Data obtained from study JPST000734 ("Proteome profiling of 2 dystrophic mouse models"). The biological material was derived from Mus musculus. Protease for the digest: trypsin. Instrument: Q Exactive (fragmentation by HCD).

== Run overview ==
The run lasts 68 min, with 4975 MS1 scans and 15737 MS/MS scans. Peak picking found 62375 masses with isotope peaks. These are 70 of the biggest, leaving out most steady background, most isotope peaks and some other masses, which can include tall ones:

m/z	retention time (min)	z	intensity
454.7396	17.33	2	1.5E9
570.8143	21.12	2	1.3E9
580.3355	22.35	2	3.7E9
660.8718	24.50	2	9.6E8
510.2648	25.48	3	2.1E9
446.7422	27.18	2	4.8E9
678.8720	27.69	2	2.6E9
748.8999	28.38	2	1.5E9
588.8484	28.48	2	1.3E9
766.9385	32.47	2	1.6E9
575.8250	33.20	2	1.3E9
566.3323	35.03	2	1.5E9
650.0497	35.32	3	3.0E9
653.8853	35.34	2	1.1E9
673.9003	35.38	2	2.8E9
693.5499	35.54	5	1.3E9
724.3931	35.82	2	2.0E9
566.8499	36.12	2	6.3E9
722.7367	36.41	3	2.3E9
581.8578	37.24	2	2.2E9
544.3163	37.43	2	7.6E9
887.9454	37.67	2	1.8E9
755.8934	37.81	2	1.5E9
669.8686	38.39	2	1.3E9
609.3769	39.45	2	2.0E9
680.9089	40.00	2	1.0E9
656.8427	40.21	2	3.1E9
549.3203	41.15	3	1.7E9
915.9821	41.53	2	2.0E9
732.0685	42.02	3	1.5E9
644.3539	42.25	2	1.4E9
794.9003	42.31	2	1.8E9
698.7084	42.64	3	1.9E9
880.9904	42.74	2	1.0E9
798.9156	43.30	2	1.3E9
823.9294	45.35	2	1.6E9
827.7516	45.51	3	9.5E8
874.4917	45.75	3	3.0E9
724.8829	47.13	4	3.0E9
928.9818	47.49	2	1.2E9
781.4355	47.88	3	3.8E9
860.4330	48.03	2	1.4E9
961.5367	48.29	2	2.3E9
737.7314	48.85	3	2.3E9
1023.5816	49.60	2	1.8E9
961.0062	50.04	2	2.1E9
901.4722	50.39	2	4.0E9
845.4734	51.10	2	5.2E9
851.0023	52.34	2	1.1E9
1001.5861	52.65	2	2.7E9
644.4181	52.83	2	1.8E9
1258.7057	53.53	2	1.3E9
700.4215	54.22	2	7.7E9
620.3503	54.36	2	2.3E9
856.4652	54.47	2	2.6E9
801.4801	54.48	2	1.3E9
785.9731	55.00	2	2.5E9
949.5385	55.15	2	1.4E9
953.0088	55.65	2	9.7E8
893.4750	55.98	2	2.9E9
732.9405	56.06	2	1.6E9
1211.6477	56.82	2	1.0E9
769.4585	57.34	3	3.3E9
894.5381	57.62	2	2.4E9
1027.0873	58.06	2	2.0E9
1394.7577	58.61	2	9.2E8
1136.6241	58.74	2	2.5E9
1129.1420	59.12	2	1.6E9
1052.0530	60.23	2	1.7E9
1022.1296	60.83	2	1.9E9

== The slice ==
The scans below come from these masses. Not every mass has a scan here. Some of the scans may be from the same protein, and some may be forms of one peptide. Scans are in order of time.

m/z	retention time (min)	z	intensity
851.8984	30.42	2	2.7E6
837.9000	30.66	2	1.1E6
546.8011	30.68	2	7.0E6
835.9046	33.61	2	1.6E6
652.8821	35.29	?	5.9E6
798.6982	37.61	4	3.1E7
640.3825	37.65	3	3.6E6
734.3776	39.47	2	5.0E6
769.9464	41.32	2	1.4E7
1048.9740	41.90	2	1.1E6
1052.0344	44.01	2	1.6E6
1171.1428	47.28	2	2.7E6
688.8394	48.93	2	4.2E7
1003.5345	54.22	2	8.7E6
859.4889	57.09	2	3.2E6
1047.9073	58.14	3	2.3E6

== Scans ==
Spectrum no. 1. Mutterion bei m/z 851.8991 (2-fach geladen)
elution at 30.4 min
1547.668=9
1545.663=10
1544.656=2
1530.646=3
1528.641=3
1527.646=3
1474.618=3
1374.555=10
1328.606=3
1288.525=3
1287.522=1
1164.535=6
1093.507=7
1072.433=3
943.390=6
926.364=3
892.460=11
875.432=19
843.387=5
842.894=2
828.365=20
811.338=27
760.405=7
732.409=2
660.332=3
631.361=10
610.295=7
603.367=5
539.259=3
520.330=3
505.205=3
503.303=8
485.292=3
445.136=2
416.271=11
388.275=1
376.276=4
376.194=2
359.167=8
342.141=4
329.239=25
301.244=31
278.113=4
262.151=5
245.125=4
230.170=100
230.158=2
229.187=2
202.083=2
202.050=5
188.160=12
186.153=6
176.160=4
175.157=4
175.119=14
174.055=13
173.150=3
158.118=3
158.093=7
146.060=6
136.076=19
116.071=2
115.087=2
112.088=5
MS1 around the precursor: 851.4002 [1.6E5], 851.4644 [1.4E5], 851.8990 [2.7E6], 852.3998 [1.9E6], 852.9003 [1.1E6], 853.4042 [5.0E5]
Fragment annotation: 175.119 -> y1 +R, 262.151 -> y2 +S, 376.194 -> y3 +N, 539.259 -> y4 +Y, 610.295 -> y5 +A, 828.365 -> y6 +W(+31.99), 943.390 -> y7 +D, 1072.433 -> y8 +E, 1287.522 -> y10 +SQ, 1374.555 -> y11 +S, 329.239 -> b1 +(+229.16)-V, 416.271 -> b2 +S, 503.303 -> b3 +S, 631.361 -> b4 +Q, 760.405 -> b5 +E, 875.432 -> b6 +D, 1093.507 -> b7 +W(+31.99), 1164.535 -> b8 +A, 158.093 -> y1-17, 245.125 -> y2-17, 359.167 -> y3-17, 811.338 -> y6-17, 926.364 -> y7-17, 485.292 -> b3-18, 301.244 -> a1, 388.275 -> a2, 603.367 -> a4, 732.409 -> a5, 842.894 -> precursor-18^2, 843.387 -> precursor-17^2, 202.083 -> internal-NS, 278.113 -> internal-YN, 112.088 -> imm R-17, 136.076 -> imm Y, 230.170 -> whole tag
Sequence: (+229.16)-VSSQEDW(+31.99)AYNSR (probable, 90%)
From: Beta-mannosidase (Manba, Q8K2I4)

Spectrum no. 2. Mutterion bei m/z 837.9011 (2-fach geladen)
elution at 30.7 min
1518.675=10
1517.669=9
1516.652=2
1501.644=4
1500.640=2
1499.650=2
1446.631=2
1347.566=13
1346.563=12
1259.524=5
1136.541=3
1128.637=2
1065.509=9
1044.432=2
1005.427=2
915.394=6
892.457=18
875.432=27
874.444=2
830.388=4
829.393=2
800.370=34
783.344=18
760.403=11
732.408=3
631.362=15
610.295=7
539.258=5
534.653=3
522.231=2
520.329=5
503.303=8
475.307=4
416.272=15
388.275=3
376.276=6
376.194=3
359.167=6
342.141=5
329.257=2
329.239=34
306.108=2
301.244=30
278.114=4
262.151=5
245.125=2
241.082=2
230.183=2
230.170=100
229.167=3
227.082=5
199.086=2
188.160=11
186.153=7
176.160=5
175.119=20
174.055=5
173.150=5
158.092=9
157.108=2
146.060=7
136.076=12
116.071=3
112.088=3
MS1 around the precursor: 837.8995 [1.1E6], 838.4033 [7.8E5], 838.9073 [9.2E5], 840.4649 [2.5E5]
Compared with scan 1, the neutral mass is about 28.00 Da lighter. The peaks in common include scan 1's b4, b5, b6, y1, y2, y3, y4 and y5. Shifted by that mass: scan 1's b7 to 1065.509, b8 to 1136.541, y6 to 800.370, y7 to 915.394, y8 to 1044.432.
Fragment annotation: 175.119 -> y1 +R, 262.151 -> y2 +S, 376.194 -> y3 +N, 539.258 -> y4 +Y, 610.295 -> y5 +A, 800.370 -> y6 +W(+3.99), 915.394 -> y7 +D, 1044.432 -> y8 +E, 1259.524 -> y10 +SQ, 1346.563 -> y11 +S, 329.239 -> b1 +(+229.16)-V, 416.272 -> b2 +S, 503.303 -> b3 +S, 631.362 -> b4 +Q, 760.403 -> b5 +E, 875.432 -> b6 +D, 1065.509 -> b7 +W(+3.99), 1136.541 -> b8 +A, 157.108 -> y1-18, 158.092 -> y1-17, 245.125 -> y2-17, 359.167 -> y3-17, 522.231 -> y4-17, 783.344 -> y6-17, 301.244 -> a1, 388.275 -> a2, 475.307 -> a3, 732.408 -> a5, 829.393 -> precursor-17^2, 278.114 -> internal-YN, 306.108 -> internal-DW(+3.99), 112.088 -> imm R-17, 136.076 -> imm Y, 230.170 -> whole tag, 1347.566 -> y11 isotope
Sequence: (+229.16)-VSSQEDW(+3.99)AYNSR (probable, 90%)
From: Beta-mannosidase (Manba, Q8K2I4)

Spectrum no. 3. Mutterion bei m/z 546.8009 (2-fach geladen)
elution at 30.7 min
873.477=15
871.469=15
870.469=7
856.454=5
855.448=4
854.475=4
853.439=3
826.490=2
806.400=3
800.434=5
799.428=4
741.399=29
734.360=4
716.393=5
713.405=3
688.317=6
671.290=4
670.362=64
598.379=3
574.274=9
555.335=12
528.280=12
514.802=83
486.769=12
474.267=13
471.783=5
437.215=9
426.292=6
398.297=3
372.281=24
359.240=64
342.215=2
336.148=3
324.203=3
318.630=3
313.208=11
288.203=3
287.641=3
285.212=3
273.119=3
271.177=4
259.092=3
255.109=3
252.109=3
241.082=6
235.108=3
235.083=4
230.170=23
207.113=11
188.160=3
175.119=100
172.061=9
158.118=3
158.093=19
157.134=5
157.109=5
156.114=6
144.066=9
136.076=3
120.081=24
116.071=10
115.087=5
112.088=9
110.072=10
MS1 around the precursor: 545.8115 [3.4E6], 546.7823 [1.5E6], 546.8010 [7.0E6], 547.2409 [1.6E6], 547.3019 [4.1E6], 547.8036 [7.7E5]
Fragment annotation: 175.119 -> y1 +R, 288.203 -> y2 +I, 359.240 -> y3 +A, 474.267 -> y4 +D, 716.393 -> y6 +IE, 734.360 -> b4, 157.109 -> y1-18, 158.093 -> y1-17, 271.177 -> y2-17, 342.215 -> y3-17, 426.292 -> b2-64, 555.335 -> b3-64, 670.362 -> b4-64, 741.399 -> b5-64, 514.802 -> precursor-64^2, 112.088 -> imm R-17, 230.170 -> whole tag
Sequence: (+229.16)-M(+15.99)IEDAIR (confident, 99%)
From: RAF proto-oncogene serine/threonine-protein kinase (Raf1, Q99N57)

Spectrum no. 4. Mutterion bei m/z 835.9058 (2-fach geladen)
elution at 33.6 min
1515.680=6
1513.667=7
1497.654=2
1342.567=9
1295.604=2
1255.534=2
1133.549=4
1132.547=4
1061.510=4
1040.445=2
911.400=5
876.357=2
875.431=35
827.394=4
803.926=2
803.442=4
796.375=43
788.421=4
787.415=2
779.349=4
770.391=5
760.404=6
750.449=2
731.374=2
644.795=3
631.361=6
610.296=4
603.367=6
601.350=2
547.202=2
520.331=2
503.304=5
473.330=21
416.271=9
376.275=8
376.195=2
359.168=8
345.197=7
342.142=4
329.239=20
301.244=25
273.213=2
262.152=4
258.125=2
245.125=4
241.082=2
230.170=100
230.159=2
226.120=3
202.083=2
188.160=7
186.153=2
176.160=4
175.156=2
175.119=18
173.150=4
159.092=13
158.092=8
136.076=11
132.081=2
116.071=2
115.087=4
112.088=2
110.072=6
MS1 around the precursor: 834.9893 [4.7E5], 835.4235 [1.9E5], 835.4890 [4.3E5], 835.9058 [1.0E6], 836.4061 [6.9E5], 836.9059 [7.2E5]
Compared with scan 2, this peptide measures about 3.99 Da lighter. The peaks in common include that scan's b3, b4, b5, b6, y1, y2, y3 and y5. Shifted by that mass: scan 2's b7 to 1061.510, b8 to 1132.547, y6 to 796.375, y7 to 911.400, y8 to 1040.445.
Fragment annotation: 175.119 -> y1 +R, 262.152 -> y2 +S, 376.195 -> y3 +N, 610.296 -> y5 +AY, 796.375 -> y6 +W, 911.400 -> y7 +D, 1040.445 -> y8 +E, 1255.534 -> y10 +SQ, 1342.567 -> y11 +S, 329.239 -> b1 +(+229.16)-V, 416.271 -> b2 +S, 503.304 -> b3 +S, 631.361 -> b4 +Q, 760.404 -> b5 +E, 875.431 -> b6 +D, 1061.510 -> b7 +W, 1132.547 -> b8 +A, 1295.604 -> b9 +Y, 158.092 -> y1-17, 245.125 -> y2-17, 359.168 -> y3-17, 779.349 -> y6-17, 301.244 -> a1, 603.367 -> a4, 827.394 -> precursor-17^2, 202.083 -> internal-NS, 258.125 -> internal-WA, 112.088 -> imm R-17, 136.076 -> imm Y, 159.092 -> imm W, 230.170 -> whole tag, 1133.549 -> b8 isotope
Sequence: (+229.16)-VSSQEDWAYNSR (confident, 99%)
From: Beta-mannosidase (Manba, Q8K2I4)

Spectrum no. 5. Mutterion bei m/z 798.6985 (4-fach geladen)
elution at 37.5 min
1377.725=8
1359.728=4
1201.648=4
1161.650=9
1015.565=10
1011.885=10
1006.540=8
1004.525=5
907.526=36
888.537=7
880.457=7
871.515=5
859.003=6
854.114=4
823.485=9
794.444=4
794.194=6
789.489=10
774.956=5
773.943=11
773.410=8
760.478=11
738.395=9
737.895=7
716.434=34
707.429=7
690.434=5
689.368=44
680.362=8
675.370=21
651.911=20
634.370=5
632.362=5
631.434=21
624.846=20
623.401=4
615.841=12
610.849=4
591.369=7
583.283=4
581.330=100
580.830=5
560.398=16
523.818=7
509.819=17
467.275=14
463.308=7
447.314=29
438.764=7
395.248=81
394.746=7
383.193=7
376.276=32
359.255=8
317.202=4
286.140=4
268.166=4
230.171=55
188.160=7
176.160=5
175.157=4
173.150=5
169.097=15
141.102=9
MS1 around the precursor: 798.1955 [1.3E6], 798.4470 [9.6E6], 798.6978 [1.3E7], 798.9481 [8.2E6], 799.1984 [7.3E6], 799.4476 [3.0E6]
Fragment annotation: 376.276 -> y1 +K(+229.16), 447.314 -> y2 +A, 560.398 -> y3 +L, 631.434 -> y4 +A, 760.478 -> y5 +E, 888.537 -> y6 +Q, 623.401 -> y7^2 +K(+229.16), 651.911 -> y8^2 +G, 716.434 -> y9^2 +E, 773.943 -> y10^2 +D, 823.485 -> y11^2 +V, 859.003 -> y12^2 +A, 907.526 -> y13^2 +P, 1015.565 -> y15^2 +SE, 1201.648 -> y19^2, 317.202 -> b1 +(+229.16)-S, 789.489 -> b3 +K(+229.16)D, 395.248 -> b3^2, 438.764 -> b4^2 +S, 467.275 -> b5^2 +G, 523.818 -> b6^2 +L, 1161.650 -> b7 +D, 581.330 -> b7^2, 624.846 -> b8^2 +S, 1377.725 -> b9 +E, 689.368 -> b9^2, 737.895 -> b10^2 +P, 773.410 -> b11^2 +A, 880.457 -> b13^2 +VD, 854.114 -> b18^3, 871.515 -> y6-17, 707.429 -> y9-18^2, 615.841 -> b8-18^2, 1359.728 -> b9-18, 680.362 -> b9-18^2, 794.194 -> precursor-17^4, 141.102 -> internal-PA-28, 169.097 -> internal-PA, 268.166 -> internal-PAV, 286.140 -> internal-GLD, 383.193 -> internal-PAVD, 230.171 -> whole tag, 738.395 -> b10^2 isotope, 794.444 -> precursor-17^4 isotope
Sequence: (+229.16)-SK(+229.16)DSGLDSEPAVDEGK(+229.16)QEALAK(+229.16) picked at isotope +1 (confident, 99%)
From: Alpha-protein kinase 3 (Alpk3, Q924C5)

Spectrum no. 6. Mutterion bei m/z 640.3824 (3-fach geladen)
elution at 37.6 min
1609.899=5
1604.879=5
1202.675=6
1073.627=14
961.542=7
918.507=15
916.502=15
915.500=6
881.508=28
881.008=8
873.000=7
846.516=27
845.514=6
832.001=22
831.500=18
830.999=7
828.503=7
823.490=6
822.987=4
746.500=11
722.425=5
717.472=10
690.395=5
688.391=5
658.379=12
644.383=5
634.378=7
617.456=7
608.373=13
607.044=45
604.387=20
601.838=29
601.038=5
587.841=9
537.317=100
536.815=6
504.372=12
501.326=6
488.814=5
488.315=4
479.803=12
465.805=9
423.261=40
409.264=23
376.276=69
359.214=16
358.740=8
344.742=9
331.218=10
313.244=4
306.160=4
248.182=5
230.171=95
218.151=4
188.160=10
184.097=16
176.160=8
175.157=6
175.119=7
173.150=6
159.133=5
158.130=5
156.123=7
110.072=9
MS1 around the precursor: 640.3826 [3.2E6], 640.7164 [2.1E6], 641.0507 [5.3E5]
Fragment annotation: 376.276 -> y1 +K(+229.16), 604.387 -> y2 +K(+100.02), 717.472 -> y3 +L, 846.516 -> y4 +E, 961.542 -> y5 +D, 359.214 -> b1 +(+229.16)-E, 358.740 -> b2^2 +K(+229.16), 845.514 -> b3 +E, 423.261 -> b3^2, 479.803 -> b4^2 +L, 1073.627 -> b5 +D, 537.317 -> b5^2, 1202.675 -> b6 +E, 601.838 -> b6^2, 658.379 -> b7^2 +L, 828.503 -> y4-18, 331.218 -> a1, 634.378 -> precursor-18^3, 230.171 -> whole tag
Sequence: (+229.16)-EK(+229.16)ELDELK(+100.02)K(+229.16) (probable, 90%)
From: Sodium/potassium-transporting ATPase subunit alpha-2 (Atp1a2, Q6PIE5)

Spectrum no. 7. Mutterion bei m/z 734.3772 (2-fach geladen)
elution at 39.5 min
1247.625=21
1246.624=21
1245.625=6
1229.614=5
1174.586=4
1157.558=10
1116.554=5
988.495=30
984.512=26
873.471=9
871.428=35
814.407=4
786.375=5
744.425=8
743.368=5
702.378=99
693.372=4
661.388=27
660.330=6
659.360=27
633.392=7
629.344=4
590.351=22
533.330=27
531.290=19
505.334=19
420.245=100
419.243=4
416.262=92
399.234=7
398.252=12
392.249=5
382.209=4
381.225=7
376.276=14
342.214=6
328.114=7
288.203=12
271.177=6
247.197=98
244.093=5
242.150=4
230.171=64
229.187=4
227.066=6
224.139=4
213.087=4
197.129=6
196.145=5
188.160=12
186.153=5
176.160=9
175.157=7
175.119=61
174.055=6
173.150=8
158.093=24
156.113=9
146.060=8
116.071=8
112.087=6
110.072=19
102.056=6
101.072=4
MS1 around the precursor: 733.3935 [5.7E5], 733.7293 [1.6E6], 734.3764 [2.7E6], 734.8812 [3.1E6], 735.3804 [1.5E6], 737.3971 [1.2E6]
Fragment annotation: 175.119 -> y1 +R, 288.203 -> y2 +L, 416.262 -> y3 +Q, 531.290 -> y4 +D, 660.330 -> y5 +E, 420.245 -> b1 +(+229.16)-W(+3.99), 533.330 -> b2 +I, 590.351 -> b3 +G, 661.388 -> b4 +A, 158.093 -> y1-17, 271.177 -> y2-17, 398.252 -> y3-18, 399.234 -> y3-17, 743.368 -> y6-64, 814.407 -> y7-64, 871.428 -> y8-64, 984.512 -> y9-64, 744.425 -> b5-64, 873.471 -> b6-64, 988.495 -> b7-64, 1116.554 -> b8-64, 392.249 -> a1, 505.334 -> a2, 633.392 -> a4, 702.378 -> precursor-64^2, 242.150 -> internal-IGA, 101.072 -> imm Q, 102.056 -> imm E, 112.087 -> imm R-17, 230.171 -> whole tag
Sequence: (+229.16)-W(+3.99)IGAM(+15.99)EDQLR (probable, 90%)
From: Spectrin beta chain, erythrocytic (Sptb, P15508)

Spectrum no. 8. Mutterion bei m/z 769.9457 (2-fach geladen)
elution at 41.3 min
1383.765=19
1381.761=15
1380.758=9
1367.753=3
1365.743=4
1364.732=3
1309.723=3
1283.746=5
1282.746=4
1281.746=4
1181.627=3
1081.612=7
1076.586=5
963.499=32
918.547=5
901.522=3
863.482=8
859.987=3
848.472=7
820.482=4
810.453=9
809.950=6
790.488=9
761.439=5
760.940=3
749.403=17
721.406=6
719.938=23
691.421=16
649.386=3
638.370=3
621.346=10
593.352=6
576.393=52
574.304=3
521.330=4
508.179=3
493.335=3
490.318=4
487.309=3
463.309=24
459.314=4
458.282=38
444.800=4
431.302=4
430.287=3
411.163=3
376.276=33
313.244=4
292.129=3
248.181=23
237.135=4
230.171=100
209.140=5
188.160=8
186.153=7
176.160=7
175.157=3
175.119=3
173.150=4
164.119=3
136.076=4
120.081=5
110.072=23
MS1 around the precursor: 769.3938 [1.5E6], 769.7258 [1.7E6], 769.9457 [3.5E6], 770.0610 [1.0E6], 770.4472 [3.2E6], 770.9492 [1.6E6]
Fragment annotation: 376.276 -> y1 +K(+229.16), 463.309 -> y2 +S, 576.393 -> y3 +L, 691.421 -> y4 +D, 790.488 -> y5 +V, 918.547 -> y6 +Q, 1081.612 -> y7 +Y, 458.282 -> b1 +(+229.16)-K(+100.02), 621.346 -> b2 +Y, 749.403 -> b3 +Q, 848.472 -> b4 +V, 963.499 -> b5 +D, 1076.586 -> b6 +L, 901.522 -> y6-17, 430.287 -> a1, 593.352 -> a2, 721.406 -> a3, 820.482 -> a4, 760.940 -> precursor-18^2, 761.439 -> precursor-17^2, 292.129 -> internal-YQ, 136.076 -> imm Y, 230.171 -> whole tag
Sequence: (+229.16)-K(+100.02)YQVDLSK(+229.16) (probable, 90%)
From: Sodium/potassium-transporting ATPase subunit alpha-2 (Atp1a2, Q6PIE5)

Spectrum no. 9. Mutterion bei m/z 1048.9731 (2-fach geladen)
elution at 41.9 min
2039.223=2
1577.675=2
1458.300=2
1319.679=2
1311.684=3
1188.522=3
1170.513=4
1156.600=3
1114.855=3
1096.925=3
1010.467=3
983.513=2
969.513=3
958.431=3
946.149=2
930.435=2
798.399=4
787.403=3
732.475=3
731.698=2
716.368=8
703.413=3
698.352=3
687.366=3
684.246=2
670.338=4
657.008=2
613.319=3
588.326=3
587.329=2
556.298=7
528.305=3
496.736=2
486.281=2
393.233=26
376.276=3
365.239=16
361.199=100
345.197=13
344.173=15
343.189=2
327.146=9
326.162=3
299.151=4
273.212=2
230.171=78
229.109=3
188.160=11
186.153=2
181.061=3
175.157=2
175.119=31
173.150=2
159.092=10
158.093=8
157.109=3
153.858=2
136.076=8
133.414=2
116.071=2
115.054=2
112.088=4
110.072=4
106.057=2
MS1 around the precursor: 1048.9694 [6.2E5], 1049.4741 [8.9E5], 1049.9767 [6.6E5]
Fragment annotation: 175.119 -> y1 +R, 361.199 -> y2 +W, 1010.467 -> y8, 393.233 -> b1 +(+229.16)-Y, 556.298 -> b2 +Y, 613.319 -> b3 +G, 670.338 -> b4 +G, 798.399 -> b5 +Q, 958.431 -> b6 +C(+57.02), 1188.522 -> b8 +ET, 157.109 -> y1-18, 158.093 -> y1-17, 343.189 -> y2-18, 344.173 -> y2-17, 496.736 -> y8-18^2, 1170.513 -> b8-18, 365.239 -> a1, 528.305 -> a2, 930.435 -> a6, 112.088 -> imm R-17, 136.076 -> imm Y, 159.092 -> imm W, 230.171 -> whole tag
Sequence: (+229.16)-YYGGQC(+57.02)ETVYNGDWR (confident, 99%)
From: Complement component C8 alpha chain (C8a, Q8K182)

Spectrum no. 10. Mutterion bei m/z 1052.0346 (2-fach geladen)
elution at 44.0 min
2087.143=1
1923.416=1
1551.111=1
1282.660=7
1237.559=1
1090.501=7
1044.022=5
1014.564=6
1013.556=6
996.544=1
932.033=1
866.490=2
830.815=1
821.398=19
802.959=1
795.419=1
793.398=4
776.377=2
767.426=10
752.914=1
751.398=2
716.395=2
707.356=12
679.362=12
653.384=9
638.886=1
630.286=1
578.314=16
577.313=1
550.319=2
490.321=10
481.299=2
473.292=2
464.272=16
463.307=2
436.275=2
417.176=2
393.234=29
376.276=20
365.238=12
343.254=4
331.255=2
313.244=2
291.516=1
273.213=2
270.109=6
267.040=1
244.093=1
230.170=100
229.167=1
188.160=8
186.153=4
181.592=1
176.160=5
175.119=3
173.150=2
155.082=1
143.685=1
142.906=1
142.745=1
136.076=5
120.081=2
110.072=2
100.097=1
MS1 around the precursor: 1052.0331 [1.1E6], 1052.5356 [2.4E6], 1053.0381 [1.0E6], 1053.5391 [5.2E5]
Fragment annotation: 376.276 -> y1 +K(+229.16), 490.321 -> y2 +N, 653.384 -> y3 +Y, 767.426 -> y4 +N, 866.490 -> y5 +V, 1013.556 -> y6 +F, 1282.660 -> y9 +PGD, 393.234 -> b1 +(+229.16)-Y, 464.272 -> b2 +A, 578.314 -> b3 +N, 707.356 -> b4 +E, 821.398 -> b5 +N, 1090.501 -> b8 +PGD, 1237.559 -> b9 +F, 473.292 -> y2-17, 996.544 -> y6-17, 365.238 -> a1, 436.275 -> a2, 550.319 -> a3, 679.362 -> a4, 155.082 -> internal-PG, 244.093 -> internal-NE, 270.109 -> internal-PGD, 417.176 -> internal-PGDF, 630.286 -> internal-PGDFVN, 120.081 -> imm F, 136.076 -> imm Y, 230.170 -> whole tag, 1014.564 -> y6 isotope
Sequence: (+229.16)-YANENPGDFVNYNK(+229.16) (confident, 99%)
From: Inactive phospholipase C-like protein 2 (Plcl2, Q8K394)

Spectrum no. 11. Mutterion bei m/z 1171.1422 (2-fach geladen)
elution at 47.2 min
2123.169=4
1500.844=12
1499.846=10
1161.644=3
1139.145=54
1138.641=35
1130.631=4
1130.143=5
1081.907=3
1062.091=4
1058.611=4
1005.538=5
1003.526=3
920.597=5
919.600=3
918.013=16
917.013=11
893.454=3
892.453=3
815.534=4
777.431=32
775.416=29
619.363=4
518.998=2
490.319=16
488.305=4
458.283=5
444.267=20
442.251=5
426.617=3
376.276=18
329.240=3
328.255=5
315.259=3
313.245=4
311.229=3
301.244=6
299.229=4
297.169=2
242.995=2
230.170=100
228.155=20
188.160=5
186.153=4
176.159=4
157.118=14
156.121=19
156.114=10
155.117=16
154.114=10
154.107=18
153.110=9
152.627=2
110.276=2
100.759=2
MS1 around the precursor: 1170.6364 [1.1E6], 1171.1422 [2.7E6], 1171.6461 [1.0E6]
Fragment annotation: 376.276 -> y1 +K(+229.16), 490.319 -> y2 +N, 619.363 -> y3 +E, 777.431 -> y5 +GT, 892.453 -> y6 +D, 458.283 -> b2 +(+229.16)-ID, 815.534 -> b3 +K(+229.16), 1499.846 -> b9-64, 315.259 -> a1, 1138.641 -> precursor-64^2, 1161.644 -> precursor-18^2, 230.170 -> whole tag, 893.454 -> y6 isotope, 1139.145 -> precursor-64^2 isotope, 1500.844 -> b9-64 isotope
Sequence: (+229.16)-IDK(+229.16)LM(+15.99)IEMDGTENK(+229.16) picked at isotope +1 (possible, 55%); else (+229.16)-IDK(+229.16)LMIEM(+15.99)DGTENK(+229.16) picked at isotope +1 (possible, 45%)
Same sequence; the site is what is uncertain.
From: Alpha-enolase (Eno1, P17182)

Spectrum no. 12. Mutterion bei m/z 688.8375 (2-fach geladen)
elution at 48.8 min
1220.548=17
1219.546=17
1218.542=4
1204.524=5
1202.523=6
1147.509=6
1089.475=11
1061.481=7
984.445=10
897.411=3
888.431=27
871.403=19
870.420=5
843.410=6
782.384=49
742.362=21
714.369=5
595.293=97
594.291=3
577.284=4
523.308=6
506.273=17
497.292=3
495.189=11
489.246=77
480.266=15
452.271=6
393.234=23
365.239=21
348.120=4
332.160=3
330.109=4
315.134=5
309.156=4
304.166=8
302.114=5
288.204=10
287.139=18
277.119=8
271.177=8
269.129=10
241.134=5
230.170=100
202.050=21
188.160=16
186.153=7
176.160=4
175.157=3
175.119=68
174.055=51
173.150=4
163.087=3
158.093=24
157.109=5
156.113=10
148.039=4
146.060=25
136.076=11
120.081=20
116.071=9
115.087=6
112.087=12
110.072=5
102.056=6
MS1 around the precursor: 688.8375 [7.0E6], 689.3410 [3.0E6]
Fragment annotation: 175.119 -> y1 +R, 288.204 -> y2 +L, 506.273 -> y3 +W(+31.99), 782.384 -> y5 +FE, 897.411 -> y6 +D, 984.445 -> y7 +S, 393.234 -> b1 +(+229.16)-Y, 480.266 -> b2 +S, 595.293 -> b3 +D, 742.362 -> b4 +F, 871.403 -> b5 +E, 1089.475 -> b6 +W(+31.99), 157.109 -> y1-18, 158.093 -> y1-17, 271.177 -> y2-17, 489.246 -> y3-17, 309.156 -> y4-18^2, 577.284 -> b3-18, 365.239 -> a1, 452.271 -> a2, 714.369 -> a4, 843.410 -> a5, 1061.481 -> a6, 277.119 -> internal-FE, 304.166 -> internal-W(+31.99)L-28, 330.109 -> internal-EW(+31.99)-18, 332.160 -> internal-W(+31.99)L, 348.120 -> internal-EW(+31.99), 495.189 -> internal-FEW(+31.99), 102.056 -> imm E, 112.087 -> imm R-17, 120.081 -> imm F, 136.076 -> imm Y, 230.170 -> whole tag
Sequence: (+229.16)-YSDFEW(+31.99)LR (probable, 90%)
From: Sorting nexin-3 (Snx3, O70492)

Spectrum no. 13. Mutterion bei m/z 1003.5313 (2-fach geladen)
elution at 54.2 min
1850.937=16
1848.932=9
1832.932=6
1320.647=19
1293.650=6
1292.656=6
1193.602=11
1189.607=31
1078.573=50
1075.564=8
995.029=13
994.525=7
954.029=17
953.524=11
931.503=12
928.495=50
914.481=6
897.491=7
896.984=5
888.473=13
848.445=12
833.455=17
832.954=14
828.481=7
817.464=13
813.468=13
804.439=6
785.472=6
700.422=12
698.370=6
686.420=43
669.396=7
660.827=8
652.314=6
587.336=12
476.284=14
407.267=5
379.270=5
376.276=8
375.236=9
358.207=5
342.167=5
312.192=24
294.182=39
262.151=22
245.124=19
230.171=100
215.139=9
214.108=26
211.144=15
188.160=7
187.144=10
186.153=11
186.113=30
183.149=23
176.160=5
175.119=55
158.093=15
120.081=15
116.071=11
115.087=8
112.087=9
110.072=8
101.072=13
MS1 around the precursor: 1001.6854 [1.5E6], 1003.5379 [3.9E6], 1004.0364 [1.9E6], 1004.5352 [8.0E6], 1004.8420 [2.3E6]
Fragment annotation: 175.119 -> y1 +R, 262.151 -> y2 +S, 375.236 -> y3 +I, 476.284 -> y4 +T, 686.420 -> y6 +PL, 817.464 -> y7 +M, 931.503 -> y8 +N, 1078.573 -> y9 +F, 1193.602 -> y10 +D, 813.468 -> b5, 928.495 -> b6 +D, 1075.564 -> b7 +F, 1189.607 -> b8 +N, 1320.647 -> b9 +M, 660.827 -> b9^2, 158.093 -> y1-17, 245.124 -> y2-17, 358.207 -> y3-17, 669.396 -> y6-17, 914.481 -> y8-17, 652.314 -> b9-17^2, 785.472 -> a5, 1292.656 -> a9, 994.525 -> precursor-18^2, 995.029 -> precursor-17^2, 183.149 -> internal-PL-28, 187.144 -> internal-LT-28, 211.144 -> internal-PL, 215.139 -> internal-LT, 294.182 -> internal-PLT-18, 312.192 -> internal-PLT, 101.072 -> imm Q, 112.087 -> imm R-17, 120.081 -> imm F, 230.171 -> whole tag, 1293.650 -> a9 isotope
Sequence: (+229.16)-LQGGK(+100.02)DFNMPLTISR (probable, 90%)
From: LIM domain-binding protein 3 (Ldb3, Q9JKS4)

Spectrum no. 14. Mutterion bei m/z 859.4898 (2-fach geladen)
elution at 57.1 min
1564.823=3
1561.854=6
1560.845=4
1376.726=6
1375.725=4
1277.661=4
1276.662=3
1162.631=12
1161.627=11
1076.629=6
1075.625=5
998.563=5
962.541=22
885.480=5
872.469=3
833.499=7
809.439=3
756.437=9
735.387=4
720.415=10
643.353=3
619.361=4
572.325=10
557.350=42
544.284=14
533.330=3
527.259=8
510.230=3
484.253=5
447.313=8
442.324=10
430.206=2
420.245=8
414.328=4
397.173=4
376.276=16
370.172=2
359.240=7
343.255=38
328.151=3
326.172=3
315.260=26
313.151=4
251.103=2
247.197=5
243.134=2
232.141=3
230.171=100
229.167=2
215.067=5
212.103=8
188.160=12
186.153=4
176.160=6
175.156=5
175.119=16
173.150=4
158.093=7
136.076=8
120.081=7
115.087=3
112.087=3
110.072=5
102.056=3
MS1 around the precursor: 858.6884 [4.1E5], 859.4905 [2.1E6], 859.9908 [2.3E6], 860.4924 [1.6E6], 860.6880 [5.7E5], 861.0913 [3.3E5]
Fragment annotation: 175.119 -> y1 +R, 232.141 -> y2 +G, 544.284 -> y5 +PNT, 643.353 -> y6 +V, 756.437 -> y7 +I, 885.480 -> y8 +E, 998.563 -> y9 +L, 1161.627 -> y10 +Y, 1276.662 -> y11 +D, 1375.725 -> y12 +V, 343.255 -> b1 +(+229.16)-L, 442.324 -> b2 +V, 557.350 -> b3 +D, 720.415 -> b4 +Y, 833.499 -> b5 +L, 962.541 -> b6 +E, 1075.625 -> b7 +I, 158.093 -> y1-17, 430.206 -> y4-17, 527.259 -> y5-17, 315.260 -> a1, 414.328 -> a2, 212.103 -> internal-PN, 243.134 -> internal-LE, 313.151 -> internal-PNT, 370.172 -> internal-PNTG, 102.056 -> imm E, 112.087 -> imm R-17, 136.076 -> imm Y, 230.171 -> whole tag, 1076.629 -> b7 isotope, 1162.631 -> y10 isotope, 1277.661 -> y11 isotope, 1376.726 -> y12 isotope
Sequence: (+229.16)-LVDYLEIVPNTGR (confident, 99%)
From: F-box/WD repeat-containing protein 8 (Fbxw8, Q8BIA4)

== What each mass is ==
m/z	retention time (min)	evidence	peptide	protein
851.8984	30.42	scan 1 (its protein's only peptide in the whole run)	(+229.16)-VSSQEDW(+31.99)AYNSR	Manba (rests on one peptide)
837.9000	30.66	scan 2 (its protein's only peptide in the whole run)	(+229.16)-VSSQEDW(+3.99)AYNSR	Manba (rests on one peptide)
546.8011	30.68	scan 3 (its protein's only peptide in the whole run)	(+229.16)-M(+15.99)IEDAIR	Raf1 (rests on one peptide)
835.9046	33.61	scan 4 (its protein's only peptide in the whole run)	(+229.16)-VSSQEDWAYNSR	Manba (rests on one peptide)
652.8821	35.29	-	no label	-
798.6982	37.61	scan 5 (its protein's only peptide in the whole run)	(+229.16)-SK(+229.16)DSGLDSEPAVDEGK(+229.16)QEALAK(+229.16) picked at isotope +1	Alpk3 (rests on one peptide)
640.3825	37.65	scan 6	(+229.16)-EK(+229.16)ELDELK(+100.02)K(+229.16)	Atp1a2
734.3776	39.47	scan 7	(+229.16)-W(+3.99)IGAM(+15.99)EDQLR	Sptb
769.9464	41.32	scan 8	(+229.16)-K(+100.02)YQVDLSK(+229.16)	Atp1a2
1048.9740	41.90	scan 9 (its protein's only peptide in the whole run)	(+229.16)-YYGGQC(+57.02)ETVYNGDWR	C8a (rests on one peptide)
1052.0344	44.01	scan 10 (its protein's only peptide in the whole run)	(+229.16)-YANENPGDFVNYNK(+229.16)	Plcl2 (rests on one peptide)
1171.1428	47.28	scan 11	(+229.16)-IDK(+229.16)LM(+15.99)IEMDGTENK(+229.16) picked at isotope +1 (site uncertain)	Eno1
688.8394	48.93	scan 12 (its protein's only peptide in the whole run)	(+229.16)-YSDFEW(+31.99)LR	Snx3 (rests on one peptide)
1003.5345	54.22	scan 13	(+229.16)-LQGGK(+100.02)DFNMPLTISR	Ldb3
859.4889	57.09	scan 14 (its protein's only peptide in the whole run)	(+229.16)-LVDYLEIVPNTGR	Fbxw8 (rests on one peptide)
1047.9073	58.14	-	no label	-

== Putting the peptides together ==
- Scans 6 and 8: 2 peptides of Sodium/potassium-transporting ATPase subunit alpha-2 (Atp1a2, Q6PIE5). These scans cover residues 27-35 and 52-59 of its 1020 residues.